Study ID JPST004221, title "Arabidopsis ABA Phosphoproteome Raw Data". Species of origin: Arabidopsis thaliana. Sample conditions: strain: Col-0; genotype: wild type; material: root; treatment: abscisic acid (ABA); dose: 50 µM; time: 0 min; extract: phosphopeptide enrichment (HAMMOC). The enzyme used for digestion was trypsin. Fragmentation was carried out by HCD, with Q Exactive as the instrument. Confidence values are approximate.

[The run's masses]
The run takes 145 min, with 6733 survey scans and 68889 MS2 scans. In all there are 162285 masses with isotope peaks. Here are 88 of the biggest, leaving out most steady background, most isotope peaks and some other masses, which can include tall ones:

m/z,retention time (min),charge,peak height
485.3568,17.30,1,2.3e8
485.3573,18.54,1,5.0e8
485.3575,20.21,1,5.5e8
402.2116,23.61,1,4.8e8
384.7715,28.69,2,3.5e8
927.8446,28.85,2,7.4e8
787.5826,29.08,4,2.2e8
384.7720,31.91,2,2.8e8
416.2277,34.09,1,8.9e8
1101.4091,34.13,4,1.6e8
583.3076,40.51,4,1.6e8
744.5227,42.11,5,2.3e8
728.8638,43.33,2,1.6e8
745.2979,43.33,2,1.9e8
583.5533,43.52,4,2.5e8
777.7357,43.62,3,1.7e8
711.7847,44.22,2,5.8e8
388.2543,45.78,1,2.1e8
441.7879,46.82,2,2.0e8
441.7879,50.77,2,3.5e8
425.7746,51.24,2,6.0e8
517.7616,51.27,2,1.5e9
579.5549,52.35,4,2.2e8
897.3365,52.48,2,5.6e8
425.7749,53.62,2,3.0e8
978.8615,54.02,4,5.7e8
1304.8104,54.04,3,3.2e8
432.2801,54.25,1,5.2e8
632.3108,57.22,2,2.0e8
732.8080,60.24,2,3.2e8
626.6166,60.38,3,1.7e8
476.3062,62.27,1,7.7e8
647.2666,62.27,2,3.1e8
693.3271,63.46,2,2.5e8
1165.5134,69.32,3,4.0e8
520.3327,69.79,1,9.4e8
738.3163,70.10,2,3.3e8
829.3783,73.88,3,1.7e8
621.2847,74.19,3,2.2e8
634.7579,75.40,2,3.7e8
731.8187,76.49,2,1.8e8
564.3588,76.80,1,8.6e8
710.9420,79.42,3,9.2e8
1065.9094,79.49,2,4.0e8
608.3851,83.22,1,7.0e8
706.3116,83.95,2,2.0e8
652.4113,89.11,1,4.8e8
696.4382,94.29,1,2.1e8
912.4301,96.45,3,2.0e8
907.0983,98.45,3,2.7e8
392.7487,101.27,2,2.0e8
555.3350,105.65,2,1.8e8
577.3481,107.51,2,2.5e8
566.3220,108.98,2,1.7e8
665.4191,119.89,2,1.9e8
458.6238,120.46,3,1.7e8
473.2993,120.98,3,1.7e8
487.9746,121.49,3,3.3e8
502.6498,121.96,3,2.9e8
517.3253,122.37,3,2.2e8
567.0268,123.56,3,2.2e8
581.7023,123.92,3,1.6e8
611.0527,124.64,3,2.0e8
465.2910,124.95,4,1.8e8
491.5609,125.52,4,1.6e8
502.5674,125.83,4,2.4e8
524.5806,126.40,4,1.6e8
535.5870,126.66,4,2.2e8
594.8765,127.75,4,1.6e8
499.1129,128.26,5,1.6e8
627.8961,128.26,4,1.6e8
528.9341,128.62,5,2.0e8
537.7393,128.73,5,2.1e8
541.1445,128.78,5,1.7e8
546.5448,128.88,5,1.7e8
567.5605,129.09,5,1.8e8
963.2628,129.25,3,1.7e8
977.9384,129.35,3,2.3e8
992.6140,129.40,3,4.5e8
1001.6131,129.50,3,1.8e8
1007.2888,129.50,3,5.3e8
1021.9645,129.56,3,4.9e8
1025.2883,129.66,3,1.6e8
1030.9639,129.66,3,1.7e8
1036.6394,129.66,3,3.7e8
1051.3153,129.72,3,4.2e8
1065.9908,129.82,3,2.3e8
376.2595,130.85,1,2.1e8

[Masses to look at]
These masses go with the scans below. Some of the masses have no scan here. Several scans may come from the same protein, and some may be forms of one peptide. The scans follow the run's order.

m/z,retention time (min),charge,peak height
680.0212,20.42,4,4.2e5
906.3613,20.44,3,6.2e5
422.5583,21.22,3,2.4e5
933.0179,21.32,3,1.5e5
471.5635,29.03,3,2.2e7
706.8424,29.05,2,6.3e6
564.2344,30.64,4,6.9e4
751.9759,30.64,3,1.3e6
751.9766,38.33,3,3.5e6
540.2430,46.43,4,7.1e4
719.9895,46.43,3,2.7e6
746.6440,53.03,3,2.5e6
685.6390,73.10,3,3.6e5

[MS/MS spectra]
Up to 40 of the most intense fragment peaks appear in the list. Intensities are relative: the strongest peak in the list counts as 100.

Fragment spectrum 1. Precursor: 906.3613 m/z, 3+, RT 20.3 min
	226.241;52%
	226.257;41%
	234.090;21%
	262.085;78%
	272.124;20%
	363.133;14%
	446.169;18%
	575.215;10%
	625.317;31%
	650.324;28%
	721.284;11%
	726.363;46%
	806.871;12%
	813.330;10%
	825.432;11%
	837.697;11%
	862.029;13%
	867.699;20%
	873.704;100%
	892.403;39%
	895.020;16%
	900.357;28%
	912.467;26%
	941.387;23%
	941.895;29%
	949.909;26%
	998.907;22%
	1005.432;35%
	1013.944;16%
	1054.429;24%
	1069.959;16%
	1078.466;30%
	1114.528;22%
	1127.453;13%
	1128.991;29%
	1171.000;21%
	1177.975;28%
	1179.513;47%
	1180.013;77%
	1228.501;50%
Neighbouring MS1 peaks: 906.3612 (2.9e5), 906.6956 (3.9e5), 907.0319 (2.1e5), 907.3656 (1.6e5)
Peptide call: TC[Carbamidomethyl]TTEQDGNES[Phospho]DGKSDSVTGGAHQR (98%)
From: Protein CROWDED NUCLEI 1 (CRWN1, F4HRT5)
Fragment annotation:
	226.241;52% <?>
	226.257;41% <?>
	234.090;21% <a2>
	262.085;78% <b2>
	272.124;20% <?>
	363.133;14% <b3>
	446.169;18% <b4-H2O>
	575.215;10% <b5-H2O>
	625.317;31% <y6>
	650.324;28% <y13 2+>
	721.284;11% <b6>
	726.363;46% <y7>
	806.871;12% <y16-H3PO4 2+>
	813.330;10% <?>
	825.432;11% <y8>
	837.697;11% <?>
	862.029;13% <?>
	867.699;20% <?>
	873.704;100% <p-H3PO4 3+>
	892.403;39% <y18-H3PO4 2+>
	895.020;16% <?>
	900.357;28% <p-H2O 3+>
	912.467;26% <y9>
	941.387;23% <y18 2+>
	941.895;29% <y18 2+ 13C>
	949.909;26% <y19-H3PO4 2+>
	998.907;22% <y19 2+>
	1005.432;35% <?>
	1013.944;16% <y20-H3PO4 2+>
	1054.429;24% <y20-NH3 2+>
	1069.959;16% <?>
	1078.466;30% <y21-H3PO4 2+>
	1114.528;22% <y11>
	1127.453;13% <y21 2+>
	1128.991;29% <y22-H3PO4 2+>
	1171.000;21% <?>
	1177.975;28% <y22 2+>
	1179.513;47% <y23-H3PO4 2+>
	1180.013;77% <y23-H3PO4 2+ 13C>
	1228.501;50% <y23 2+>

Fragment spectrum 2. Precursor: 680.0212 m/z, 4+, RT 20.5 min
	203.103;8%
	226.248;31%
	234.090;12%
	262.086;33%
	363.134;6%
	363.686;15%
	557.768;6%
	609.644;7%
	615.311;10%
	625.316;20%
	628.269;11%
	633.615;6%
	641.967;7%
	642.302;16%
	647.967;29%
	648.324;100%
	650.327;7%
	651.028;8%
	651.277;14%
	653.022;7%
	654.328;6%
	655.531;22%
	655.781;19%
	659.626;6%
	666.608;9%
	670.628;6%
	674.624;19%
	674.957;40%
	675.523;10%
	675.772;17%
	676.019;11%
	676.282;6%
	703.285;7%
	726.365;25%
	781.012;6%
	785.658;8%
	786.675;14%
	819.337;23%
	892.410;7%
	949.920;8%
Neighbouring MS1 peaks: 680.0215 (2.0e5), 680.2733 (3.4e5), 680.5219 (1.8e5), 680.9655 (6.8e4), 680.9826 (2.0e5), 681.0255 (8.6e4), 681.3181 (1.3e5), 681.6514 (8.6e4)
The same neutral mass as scan 1, in a different charge state and at about the same time. Recurring here: that scan's b2, b3, y6, y7 and y13 2+.
Peptide call: TC[Carbamidomethyl]TTEQDGNES[Phospho]DGKSDSVTGGAHQR (80%)
From: Protein CROWDED NUCLEI 1 (CRWN1, F4HRT5), if the peptide is right
Fragment annotation:
	203.103;8% <?>
	226.248;31% <?>
	234.090;12% <a2>
	262.086;33% <b2>
	363.134;6% <b3>
	363.686;15% <y7 2+>
	557.768;6% <y11 2+>
	609.644;7% <?>
	615.311;10% <?>
	625.316;20% <y6>
	628.269;11% <?>
	633.615;6% <?>
	641.967;7% <?>
	642.302;16% <?>
	647.967;29% <?>
	648.324;100% <?>
	650.327;7% <y13 2+>
	651.028;8% <?>
	651.277;14% <?>
	653.022;7% <?>
	654.328;6% <?>
	655.531;22% <p-H3PO4 4+>
	655.781;19% <p-H3PO4 4+ 13C>
	659.626;6% <?>
	666.608;9% <?>
	670.628;6% <?>
	674.624;19% <?>
	674.957;40% <?>
	675.523;10% <p-H2O 4+>
	675.772;17% <p-NH3 4+>
	676.019;11% <p-NH3 4+ 13C>
	676.282;6% <?>
	703.285;7% <?>
	726.365;25% <y7>
	781.012;6% <?>
	785.658;8% <y22 3+>
	786.675;14% <?>
	819.337;23% <y23 3+>
	892.410;7% <y18-H3PO4 2+>
	949.920;8% <y19-H3PO4 2+>

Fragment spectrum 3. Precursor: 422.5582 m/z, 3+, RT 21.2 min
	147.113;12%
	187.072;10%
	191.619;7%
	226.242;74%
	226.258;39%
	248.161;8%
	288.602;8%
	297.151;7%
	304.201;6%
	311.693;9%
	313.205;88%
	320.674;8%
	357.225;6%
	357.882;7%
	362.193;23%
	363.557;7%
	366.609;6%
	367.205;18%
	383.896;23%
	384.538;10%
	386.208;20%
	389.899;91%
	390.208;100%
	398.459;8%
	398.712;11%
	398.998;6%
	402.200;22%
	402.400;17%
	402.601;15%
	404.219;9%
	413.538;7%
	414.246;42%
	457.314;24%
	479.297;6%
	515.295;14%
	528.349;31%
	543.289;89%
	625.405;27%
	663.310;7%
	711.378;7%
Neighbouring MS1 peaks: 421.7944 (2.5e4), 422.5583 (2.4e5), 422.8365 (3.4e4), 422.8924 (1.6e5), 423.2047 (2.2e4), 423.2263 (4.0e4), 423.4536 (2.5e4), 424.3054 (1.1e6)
Peptide call: RVTGEPALS[Phospho]KK (99%)
From: Protein CROWDED NUCLEI 1 (CRWN1, F4HRT5)
Fragment annotation:
	147.113;12% <y1>
	187.072;10% <internal GE>
	191.619;7% <?>
	226.242;74% <?>
	226.258;39% <?>
	248.161;8% <?>
	288.602;8% <?>
	297.151;7% <?>
	304.201;6% <?>
	311.693;9% <?>
	313.205;88% <y6-H3PO4 2+>
	320.674;8% <b6 2+>
	357.225;6% <b3>
	357.882;7% <?>
	362.193;23% <y6 2+>
	363.557;7% <?>
	366.609;6% <?>
	367.205;18% <?>
	383.896;23% <?>
	384.538;10% <?>
	386.208;20% <?>
	389.899;91% <p-H3PO4 3+>
	390.208;100% <?>
	398.459;8% <?>
	398.712;11% <?>
	398.998;6% <?>
	402.200;22% <?>
	402.400;17% <?>
	402.601;15% <?>
	404.219;9% <b8-NH3 2+>
	413.538;7% <?>
	414.246;42% <b4>
	457.314;24% <y4-H3PO4>
	479.297;6% <?>
	515.295;14% <a5>
	528.349;31% <y5-H3PO4>
	543.289;89% <b5>
	625.405;27% <y6-H3PO4>
	663.310;7% <?>
	711.378;7% <b7>

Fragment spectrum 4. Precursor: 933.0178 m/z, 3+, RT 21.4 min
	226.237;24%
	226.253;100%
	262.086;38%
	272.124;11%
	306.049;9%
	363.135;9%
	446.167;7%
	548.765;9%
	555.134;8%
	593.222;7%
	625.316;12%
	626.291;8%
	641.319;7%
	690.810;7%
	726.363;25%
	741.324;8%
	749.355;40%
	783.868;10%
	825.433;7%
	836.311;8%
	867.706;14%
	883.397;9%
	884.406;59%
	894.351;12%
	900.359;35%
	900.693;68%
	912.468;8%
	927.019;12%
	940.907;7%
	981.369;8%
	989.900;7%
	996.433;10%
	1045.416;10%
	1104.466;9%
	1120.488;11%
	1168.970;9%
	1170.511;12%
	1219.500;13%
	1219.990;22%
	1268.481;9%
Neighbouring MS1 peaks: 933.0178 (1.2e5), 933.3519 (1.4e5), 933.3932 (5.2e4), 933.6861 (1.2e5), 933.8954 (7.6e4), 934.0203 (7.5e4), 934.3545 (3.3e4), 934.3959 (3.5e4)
Compared with scan 1, this peptide measures about 79.97 Da heavier. Shared peaks include scan 1's b2, b3, y6, y7, y8 and y9. Moved by the same mass, divided by the ion's charge: scan 1's y18 2+ to 981.369, y23 2+ to 1268.481.
Peptide call: TC[Carbamidomethyl]TTEQDGNES[Phospho]DGKS[Phospho]DSVTGGAHQR (85%)
From: Protein CROWDED NUCLEI 1 (CRWN1, F4HRT5)
Fragment annotation:
	226.237;24% <?>
	226.253;100% <?>
	262.086;38% <b2>
	272.124;11% <?>
	306.049;9% <?>
	363.135;9% <b3>
	446.167;7% <b4-H2O>
	548.765;9% <y11-H3PO4 2+>
	555.134;8% <?>
	593.222;7% <b5>
	625.316;12% <y6>
	626.291;8% <?>
	641.319;7% <y13-H3PO4 2+>
	690.810;7% <?>
	726.363;25% <y7>
	741.324;8% <?>
	749.355;40% <?>
	783.868;10% <?>
	825.433;7% <y8>
	836.311;8% <b7>
	867.706;14% <?>
	883.397;9% <?>
	884.406;59% <?>
	894.351;12% <?>
	900.359;35% <p-H3PO4 3+>
	900.693;68% <p-H3PO4 3+ 13C>
	912.468;8% <y9>
	927.019;12% <p-H2O 3+>
	940.907;7% <?>
	981.369;8% <y18 2+>
	989.900;7% <y19-H3PO4 2+>
	996.433;10% <?>
	1045.416;10% <?>
	1104.466;9% <?>
	1120.488;11% <?>
	1168.970;9% <y22-H3PO4 2+>
	1170.511;12% <?>
	1219.500;13% <y23-H3PO4 2+>
	1219.990;22% <?>
	1268.481;9% <y23 2+>

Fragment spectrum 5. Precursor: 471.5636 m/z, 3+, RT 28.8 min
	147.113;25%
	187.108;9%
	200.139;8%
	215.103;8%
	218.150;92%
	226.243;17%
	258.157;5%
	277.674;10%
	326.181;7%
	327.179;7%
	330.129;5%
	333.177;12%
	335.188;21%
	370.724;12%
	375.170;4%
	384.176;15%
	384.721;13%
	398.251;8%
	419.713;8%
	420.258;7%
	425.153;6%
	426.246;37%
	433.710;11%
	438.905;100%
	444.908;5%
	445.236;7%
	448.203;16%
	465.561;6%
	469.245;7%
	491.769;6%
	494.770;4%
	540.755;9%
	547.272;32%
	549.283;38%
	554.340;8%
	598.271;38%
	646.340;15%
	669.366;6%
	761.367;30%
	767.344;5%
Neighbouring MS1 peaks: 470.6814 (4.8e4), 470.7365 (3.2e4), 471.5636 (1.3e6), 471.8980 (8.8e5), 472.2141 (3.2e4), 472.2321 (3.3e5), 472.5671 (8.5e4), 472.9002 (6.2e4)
Peptide call: TRS[Phospho]VKDVVDDAK (95%)
From: Protein CROWDED NUCLEI 1 (CRWN1, F4HRT5)
Fragment annotation:
	147.113;25% <y1>
	187.108;9% <internal DV-CO>
	200.139;8% <y2-H2O>
	215.103;8% <internal DV>
	218.150;92% <y2>
	226.243;17% <?>
	258.157;5% <b2>
	277.674;10% <b5-H3PO4 2+>
	326.181;7% <?>
	327.179;7% <b3-H3PO4>
	330.129;5% <internal VDD>
	333.177;12% <y3>
	335.188;21% <b6-H3PO4 2+>
	370.724;12% <?>
	375.170;4% <b6-H2O 2+>
	384.176;15% <b6 2+>
	384.721;13% <b7-H3PO4 2+>
	398.251;8% <?>
	419.713;8% <?>
	420.258;7% <?>
	425.153;6% <b3>
	426.246;37% <b4-H3PO4>
	433.710;11% <b7 2+>
	438.905;100% <p-H3PO4 3+>
	444.908;5% <?>
	445.236;7% <y8 2+>
	448.203;16% <y4>
	465.561;6% <p-H2O 3+>
	469.245;7% <?>
	491.769;6% <b9-H3PO4 2+>
	494.770;4% <y9 2+>
	540.755;9% <b9 2+>
	547.272;32% <y5>
	549.283;38% <b10-H3PO4 2+>
	554.340;8% <b5-H3PO4>
	598.271;38% <b10 2+>
	646.340;15% <y6>
	669.366;6% <b6-H3PO4>
	761.367;30% <y7>
	767.344;5% <b6>

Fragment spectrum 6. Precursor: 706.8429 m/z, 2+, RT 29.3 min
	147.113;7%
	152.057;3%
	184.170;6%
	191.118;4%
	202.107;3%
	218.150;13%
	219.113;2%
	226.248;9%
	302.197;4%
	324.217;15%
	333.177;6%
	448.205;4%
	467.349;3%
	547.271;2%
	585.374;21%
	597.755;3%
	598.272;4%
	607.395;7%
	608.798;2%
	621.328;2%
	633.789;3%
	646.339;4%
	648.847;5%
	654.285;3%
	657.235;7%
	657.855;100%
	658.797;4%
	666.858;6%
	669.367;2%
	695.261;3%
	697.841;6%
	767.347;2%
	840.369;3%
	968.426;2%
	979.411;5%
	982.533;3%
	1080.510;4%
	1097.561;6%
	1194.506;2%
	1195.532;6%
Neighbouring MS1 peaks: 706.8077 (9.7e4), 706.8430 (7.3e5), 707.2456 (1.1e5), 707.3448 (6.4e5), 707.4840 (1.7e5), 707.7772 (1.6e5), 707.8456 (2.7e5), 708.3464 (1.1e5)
The same neutral mass as scan 5, at another charge and at about the same time. Shared peaks include that scan's b6, b10 2+, y1, y2, y3, y4, y5 and y6.
Peptide call: TRS[Phospho]VKDVVDDAK (60%) or T[Phospho]RSVKDVVDDAK (40%)
The fragments leave the site open.
From: Protein CROWDED NUCLEI 1 (CRWN1, F4HRT5)
Fragment annotation (best match):
	147.113;7% <y1>
	152.057;3% <?>
	184.170;6% <?>
	191.118;4% <?>
	202.107;3% <?>
	218.150;13% <y2>
	219.113;2% <?>
	226.248;9% <?>
	302.197;4% <?>
	324.217;15% <?>
	333.177;6% <y3>
	448.205;4% <y4>
	467.349;3% <?>
	547.271;2% <y5>
	585.374;21% <?>
	597.755;3% <?>
	598.272;4% <b10 2+>
	607.395;7% <?>
	608.798;2% <?>
	621.328;2% <?>
	633.789;3% <b11 2+>
	646.339;4% <y6>
	648.847;5% <?>
	654.285;3% <?>
	657.235;7% <?>
	657.855;100% <p-H3PO4 2+>
	658.797;4% <?>
	666.858;6% <?>
	669.367;2% <b6-H3PO4>
	695.261;3% <?>
	697.841;6% <p-H2O 2+>
	767.347;2% <b6>
	840.369;3% <?>
	968.426;2% <?>
	979.411;5% <?>
	982.533;3% <b9-H3PO4>
	1080.510;4% <b9>
	1097.561;6% <b10-H3PO4>
	1194.506;2% <?>
	1195.532;6% <b10>

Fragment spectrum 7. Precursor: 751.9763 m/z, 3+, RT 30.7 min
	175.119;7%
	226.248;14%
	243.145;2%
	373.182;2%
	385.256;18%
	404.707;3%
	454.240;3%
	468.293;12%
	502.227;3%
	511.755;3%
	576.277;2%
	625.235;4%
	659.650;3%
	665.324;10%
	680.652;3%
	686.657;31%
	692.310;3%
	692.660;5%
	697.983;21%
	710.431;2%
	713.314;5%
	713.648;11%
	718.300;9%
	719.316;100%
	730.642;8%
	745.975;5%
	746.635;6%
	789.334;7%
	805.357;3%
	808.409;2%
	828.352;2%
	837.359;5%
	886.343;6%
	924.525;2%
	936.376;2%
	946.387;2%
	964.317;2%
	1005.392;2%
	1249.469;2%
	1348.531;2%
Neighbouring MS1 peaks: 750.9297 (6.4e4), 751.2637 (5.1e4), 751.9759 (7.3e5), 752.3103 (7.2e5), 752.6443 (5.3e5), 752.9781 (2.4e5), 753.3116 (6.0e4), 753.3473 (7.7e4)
Peptide call: RTDESEAM[Oxidation]S[Phospho]EDVNKT[Phospho]PLR (99%)
From: Protein CROWDED NUCLEI 1 (CRWN1, F4HRT5)
Fragment annotation:
	175.119;7% <y1>
	226.248;14% <?>
	243.145;2% <internal NK>
	373.182;2% <b3>
	385.256;18% <y3>
	404.707;3% <y6 2+>
	454.240;3% <y7 2+>
	468.293;12% <y4-H3PO4>
	502.227;3% <b4>
	511.755;3% <y8 2+>
	576.277;2% <y9 2+>
	625.235;4% <b11-H3PO4 2+>
	659.650;3% <?>
	665.324;10% <?>
	680.652;3% <?>
	686.657;31% <?>
	692.310;3% <?>
	692.660;5% <?>
	697.983;21% <?>
	710.431;2% <y6-H3PO4>
	713.314;5% <?>
	713.648;11% <?>
	718.300;9% <b6>
	719.316;100% <p-H3PO4 3+>
	730.642;8% <p-CH4SO 3+>
	745.975;5% <p-H2O 3+>
	746.635;6% <?>
	789.334;7% <b7>
	805.357;3% <?>
	808.409;2% <y6>
	828.352;2% <?>
	837.359;5% <?>
	886.343;6% <b15-H3PO4 2+>
	924.525;2% <y8-H3PO4>
	936.376;2% <b8>
	946.387;2% <?>
	964.317;2% <?>
	1005.392;2% <b9-H3PO4>
	1249.469;2% <b11-H3PO4>
	1348.531;2% <b12-H3PO4>

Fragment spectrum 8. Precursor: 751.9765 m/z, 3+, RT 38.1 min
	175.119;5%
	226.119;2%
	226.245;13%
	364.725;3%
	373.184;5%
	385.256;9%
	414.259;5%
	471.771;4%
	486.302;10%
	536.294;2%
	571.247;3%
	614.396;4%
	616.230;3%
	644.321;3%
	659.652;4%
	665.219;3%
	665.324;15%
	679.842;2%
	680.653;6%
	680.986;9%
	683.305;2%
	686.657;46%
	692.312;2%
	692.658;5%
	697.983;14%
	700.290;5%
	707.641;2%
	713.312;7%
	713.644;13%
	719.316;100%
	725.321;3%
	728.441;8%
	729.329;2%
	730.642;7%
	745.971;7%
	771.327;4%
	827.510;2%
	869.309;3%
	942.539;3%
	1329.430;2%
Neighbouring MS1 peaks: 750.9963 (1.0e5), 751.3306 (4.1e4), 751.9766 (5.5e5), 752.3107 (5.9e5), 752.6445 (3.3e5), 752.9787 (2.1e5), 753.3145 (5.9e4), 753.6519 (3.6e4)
The same precursor as scan 7, but 7 min later. A modification may sit on another residue here, which would move the fragments between the two sites. Shared peaks include scan 7's b3, y1 and y3.
Peptide call: RTDES[Phospho]EAM[Oxidation]S[Phospho]EDVNKTPLR (95%)
From: Protein CROWDED NUCLEI 1 (CRWN1, F4HRT5)
Fragment annotation:
	175.119;5% <y1>
	226.119;2% <?>
	226.245;13% <?>
	364.725;3% <y6 2+>
	373.184;5% <b3>
	385.256;9% <y3>
	414.259;5% <y7 2+>
	471.771;4% <y8 2+>
	486.302;10% <y4>
	536.294;2% <y9 2+>
	571.247;3% <b5-H3PO4>
	614.396;4% <y5>
	616.230;3% <?>
	644.321;3% <y11-H3PO4 2+>
	659.652;4% <?>
	665.219;3% <b11-H3PO4 2+>
	665.324;15% <?>
	679.842;2% <y12-H3PO4 2+>
	680.653;6% <?>
	680.986;9% <?>
	683.305;2% <?>
	686.657;46% <?>
	692.312;2% <?>
	692.658;5% <?>
	697.983;14% <?>
	700.290;5% <b6-H3PO4>
	707.641;2% <?>
	713.312;7% <?>
	713.644;13% <?>
	719.316;100% <p-H3PO4 3+>
	725.321;3% <?>
	728.441;8% <y6>
	729.329;2% <?>
	730.642;7% <p-CH4SO 3+>
	745.971;7% <p-H2O 3+>
	771.327;4% <b7-H3PO4>
	827.510;2% <y7>
	869.309;3% <b7>
	942.539;3% <y8>
	1329.430;2% <b11-H3PO4>

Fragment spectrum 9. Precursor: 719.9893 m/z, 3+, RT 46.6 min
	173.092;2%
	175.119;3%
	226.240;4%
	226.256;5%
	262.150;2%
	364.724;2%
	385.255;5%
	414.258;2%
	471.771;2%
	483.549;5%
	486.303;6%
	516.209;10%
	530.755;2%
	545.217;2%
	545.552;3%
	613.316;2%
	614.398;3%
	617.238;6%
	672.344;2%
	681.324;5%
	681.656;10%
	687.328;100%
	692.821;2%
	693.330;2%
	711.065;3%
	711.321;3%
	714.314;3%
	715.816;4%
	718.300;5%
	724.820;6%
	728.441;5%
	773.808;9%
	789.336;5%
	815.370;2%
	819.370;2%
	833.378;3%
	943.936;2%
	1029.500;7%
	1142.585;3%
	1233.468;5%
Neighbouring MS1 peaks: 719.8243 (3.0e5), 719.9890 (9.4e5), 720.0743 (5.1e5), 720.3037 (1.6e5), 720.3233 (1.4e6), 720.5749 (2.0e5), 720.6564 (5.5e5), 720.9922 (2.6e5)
Against scan 7, the neutral mass is about 95.96 Da lighter. Shared peaks include scan 7's b6, b7, y1 and y3.
Peptide call: RTDESEAMS[Phospho]EDVNKTPLR (99%)
From: Protein CROWDED NUCLEI 1 (CRWN1, F4HRT5)
Fragment annotation:
	173.092;2% <?>
	175.119;3% <y1>
	226.240;4% <?>
	226.256;5% <?>
	262.150;2% <?>
	364.724;2% <y6 2+>
	385.255;5% <y3>
	414.258;2% <y7 2+>
	471.771;2% <y8 2+>
	483.549;5% <?>
	486.303;6% <y4>
	516.209;10% <?>
	530.755;2% <?>
	545.217;2% <?>
	545.552;3% <?>
	613.316;2% <?>
	614.398;3% <y5>
	617.238;6% <b11-H3PO4 2+>
	672.344;2% <?>
	681.324;5% <?>
	681.656;10% <?>
	687.328;100% <p-H3PO4 3+>
	692.821;2% <?>
	693.330;2% <?>
	711.065;3% <?>
	711.321;3% <?>
	714.314;3% <p-NH3 3+>
	715.816;4% <?>
	718.300;5% <b6>
	724.820;6% <?>
	728.441;5% <y6>
	773.808;9% <?>
	789.336;5% <b7>
	815.370;2% <?>
	819.370;2% <?>
	833.378;3% <?>
	943.936;2% <?>
	1029.500;7% <?>
	1142.585;3% <?>
	1233.468;5% <b11-H3PO4>

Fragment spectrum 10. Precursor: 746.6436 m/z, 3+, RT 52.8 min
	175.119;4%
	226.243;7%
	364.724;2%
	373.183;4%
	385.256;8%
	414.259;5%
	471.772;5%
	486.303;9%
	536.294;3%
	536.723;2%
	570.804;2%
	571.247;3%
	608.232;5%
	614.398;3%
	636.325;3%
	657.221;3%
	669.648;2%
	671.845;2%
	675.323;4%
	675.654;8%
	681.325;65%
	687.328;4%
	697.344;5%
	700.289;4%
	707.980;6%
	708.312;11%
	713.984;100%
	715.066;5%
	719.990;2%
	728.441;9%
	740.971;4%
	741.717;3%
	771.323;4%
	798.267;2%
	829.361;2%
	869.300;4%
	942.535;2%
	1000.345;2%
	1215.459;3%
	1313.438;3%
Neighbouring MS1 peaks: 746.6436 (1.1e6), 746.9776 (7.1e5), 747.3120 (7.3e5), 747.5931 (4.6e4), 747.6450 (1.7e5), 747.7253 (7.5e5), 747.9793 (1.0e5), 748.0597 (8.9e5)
Relative to scan 9, the neutral mass is about 79.96 Da heavier. Shared peaks include scan 9's y1, y3, y4, y5, y6, y6 2+, y7 2+ and y8 2+. Shifted by that mass: that scan's b6 to 798.267, b7 to 869.300.
Peptide call: RTDES[Phospho]EAMS[Phospho]EDVNKTPLR (95%)
From: Protein CROWDED NUCLEI 1 (CRWN1, F4HRT5)
Fragment annotation:
	175.119;4% <y1>
	226.243;7% <?>
	364.724;2% <y6 2+>
	373.183;4% <b3>
	385.256;8% <y3>
	414.259;5% <y7 2+>
	471.772;5% <y8 2+>
	486.303;9% <y4>
	536.294;3% <y9 2+>
	536.723;2% <?>
	570.804;2% <y10-H3PO4 2+>
	571.247;3% <b5-H3PO4>
	608.232;5% <?>
	614.398;3% <y5>
	636.325;3% <y11-H3PO4 2+>
	657.221;3% <b11-H3PO4 2+>
	669.648;2% <?>
	671.845;2% <y12-H3PO4 2+>
	675.323;4% <?>
	675.654;8% <?>
	681.325;65% <?>
	687.328;4% <?>
	697.344;5% <?>
	700.289;4% <b6-H3PO4>
	707.980;6% <?>
	708.312;11% <?>
	713.984;100% <p-H3PO4 3+>
	715.066;5% <?>
	719.990;2% <?>
	728.441;9% <y6>
	740.971;4% <p-NH3 3+>
	741.717;3% <?>
	771.323;4% <b7-H3PO4>
	798.267;2% <b6>
	829.361;2% <?>
	869.300;4% <b7>
	942.535;2% <y8>
	1000.345;2% <b8>
	1215.459;3% <?>
	1313.438;3% <b11-H3PO4>

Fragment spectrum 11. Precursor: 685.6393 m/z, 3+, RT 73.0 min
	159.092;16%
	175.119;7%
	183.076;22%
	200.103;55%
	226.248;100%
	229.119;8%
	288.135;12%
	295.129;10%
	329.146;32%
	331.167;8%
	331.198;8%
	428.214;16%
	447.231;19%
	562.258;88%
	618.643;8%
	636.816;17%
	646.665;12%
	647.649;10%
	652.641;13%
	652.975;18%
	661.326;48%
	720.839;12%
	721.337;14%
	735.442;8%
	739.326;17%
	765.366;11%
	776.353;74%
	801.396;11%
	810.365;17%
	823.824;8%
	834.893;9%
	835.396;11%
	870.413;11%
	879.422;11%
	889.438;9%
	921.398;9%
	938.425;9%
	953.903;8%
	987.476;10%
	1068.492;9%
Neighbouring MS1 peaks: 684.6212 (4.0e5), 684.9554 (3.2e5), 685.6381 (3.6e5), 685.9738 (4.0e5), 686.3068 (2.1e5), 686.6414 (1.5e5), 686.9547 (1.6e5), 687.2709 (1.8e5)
Peptide call: AQEVAADSLS[Phospho]NLDVDGQSR (50%) or AQEVAADS[Phospho]LSNLDVDGQSR (50%)
The fragments leave the site open.
From: Protein CROWDED NUCLEI 1 (CRWN1, F4HRT5)
Fragment annotation (best match):
	159.092;16% <?>
	175.119;7% <y1>
	183.076;22% <b2-NH3>
	200.103;55% <b2>
	226.248;100% <?>
	229.119;8% <internal EV>
	288.135;12% <?>
	295.129;10% <?>
	329.146;32% <b3>
	331.167;8% <y6 2+>
	331.198;8% <?>
	428.214;16% <b4>
	447.231;19% <y4>
	562.258;88% <y5>
	618.643;8% <?>
	636.816;17% <y12-H3PO4 2+>
	646.665;12% <?>
	647.649;10% <?>
	652.641;13% <?>
	652.975;18% <p-H3PO4 3+>
	661.326;48% <y6>
	720.839;12% <?>
	721.337;14% <?>
	735.442;8% <?>
	739.326;17% <?>
	765.366;11% <y15-H3PO4 2+>
	776.353;74% <y7>
	801.396;11% <?>
	810.365;17% <?>
	823.824;8% <?>
	834.893;9% <?>
	835.396;11% <?>
	870.413;11% <?>
	879.422;11% <y17-H3PO4 2+>
	889.438;9% <y8>
	921.398;9% <?>
	938.425;9% <?>
	953.903;8% <?>
	987.476;10% <?>
	1068.492;9% <b11-H3PO4>

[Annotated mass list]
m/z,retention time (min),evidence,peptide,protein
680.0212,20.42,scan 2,TC[Carbamidomethyl]TTEQDGNES[Phospho]DGKSDSVTGGAHQR (uncertain),"CRWN1, if the peptide is right"
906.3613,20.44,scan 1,TC[Carbamidomethyl]TTEQDGNES[Phospho]DGKSDSVTGGAHQR,CRWN1
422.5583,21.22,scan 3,RVTGEPALS[Phospho]KK,CRWN1
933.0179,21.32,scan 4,TC[Carbamidomethyl]TTEQDGNES[Phospho]DGKS[Phospho]DSVTGGAHQR,CRWN1
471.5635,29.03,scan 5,TRS[Phospho]VKDVVDDAK,CRWN1
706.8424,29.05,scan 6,TRS[Phospho]VKDVVDDAK (site uncertain),CRWN1
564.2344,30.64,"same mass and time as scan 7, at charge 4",RTDESEAM[Oxidation]S[Phospho]EDVNKT[Phospho]PLR,CRWN1
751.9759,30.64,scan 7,RTDESEAM[Oxidation]S[Phospho]EDVNKT[Phospho]PLR,CRWN1
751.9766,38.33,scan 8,RTDES[Phospho]EAM[Oxidation]S[Phospho]EDVNKTPLR,CRWN1
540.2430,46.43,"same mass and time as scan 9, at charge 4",RTDESEAMS[Phospho]EDVNKTPLR,CRWN1
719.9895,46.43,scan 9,RTDESEAMS[Phospho]EDVNKTPLR,CRWN1
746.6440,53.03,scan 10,RTDES[Phospho]EAMS[Phospho]EDVNKTPLR,CRWN1
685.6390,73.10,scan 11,AQEVAADSLS[Phospho]NLDVDGQSR (site uncertain),CRWN1

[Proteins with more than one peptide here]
- Scans 1, 3, 4, 5, 6, 7, 8, 9, 10 and 11: 5 peptides of Protein CROWDED NUCLEI 1 (CRWN1, F4HRT5). These scans cover residues 876-894, 906-917, 969-993, 1019-1029 and 1085-1102 of its 1132 residues. Scan 2 may belong here too.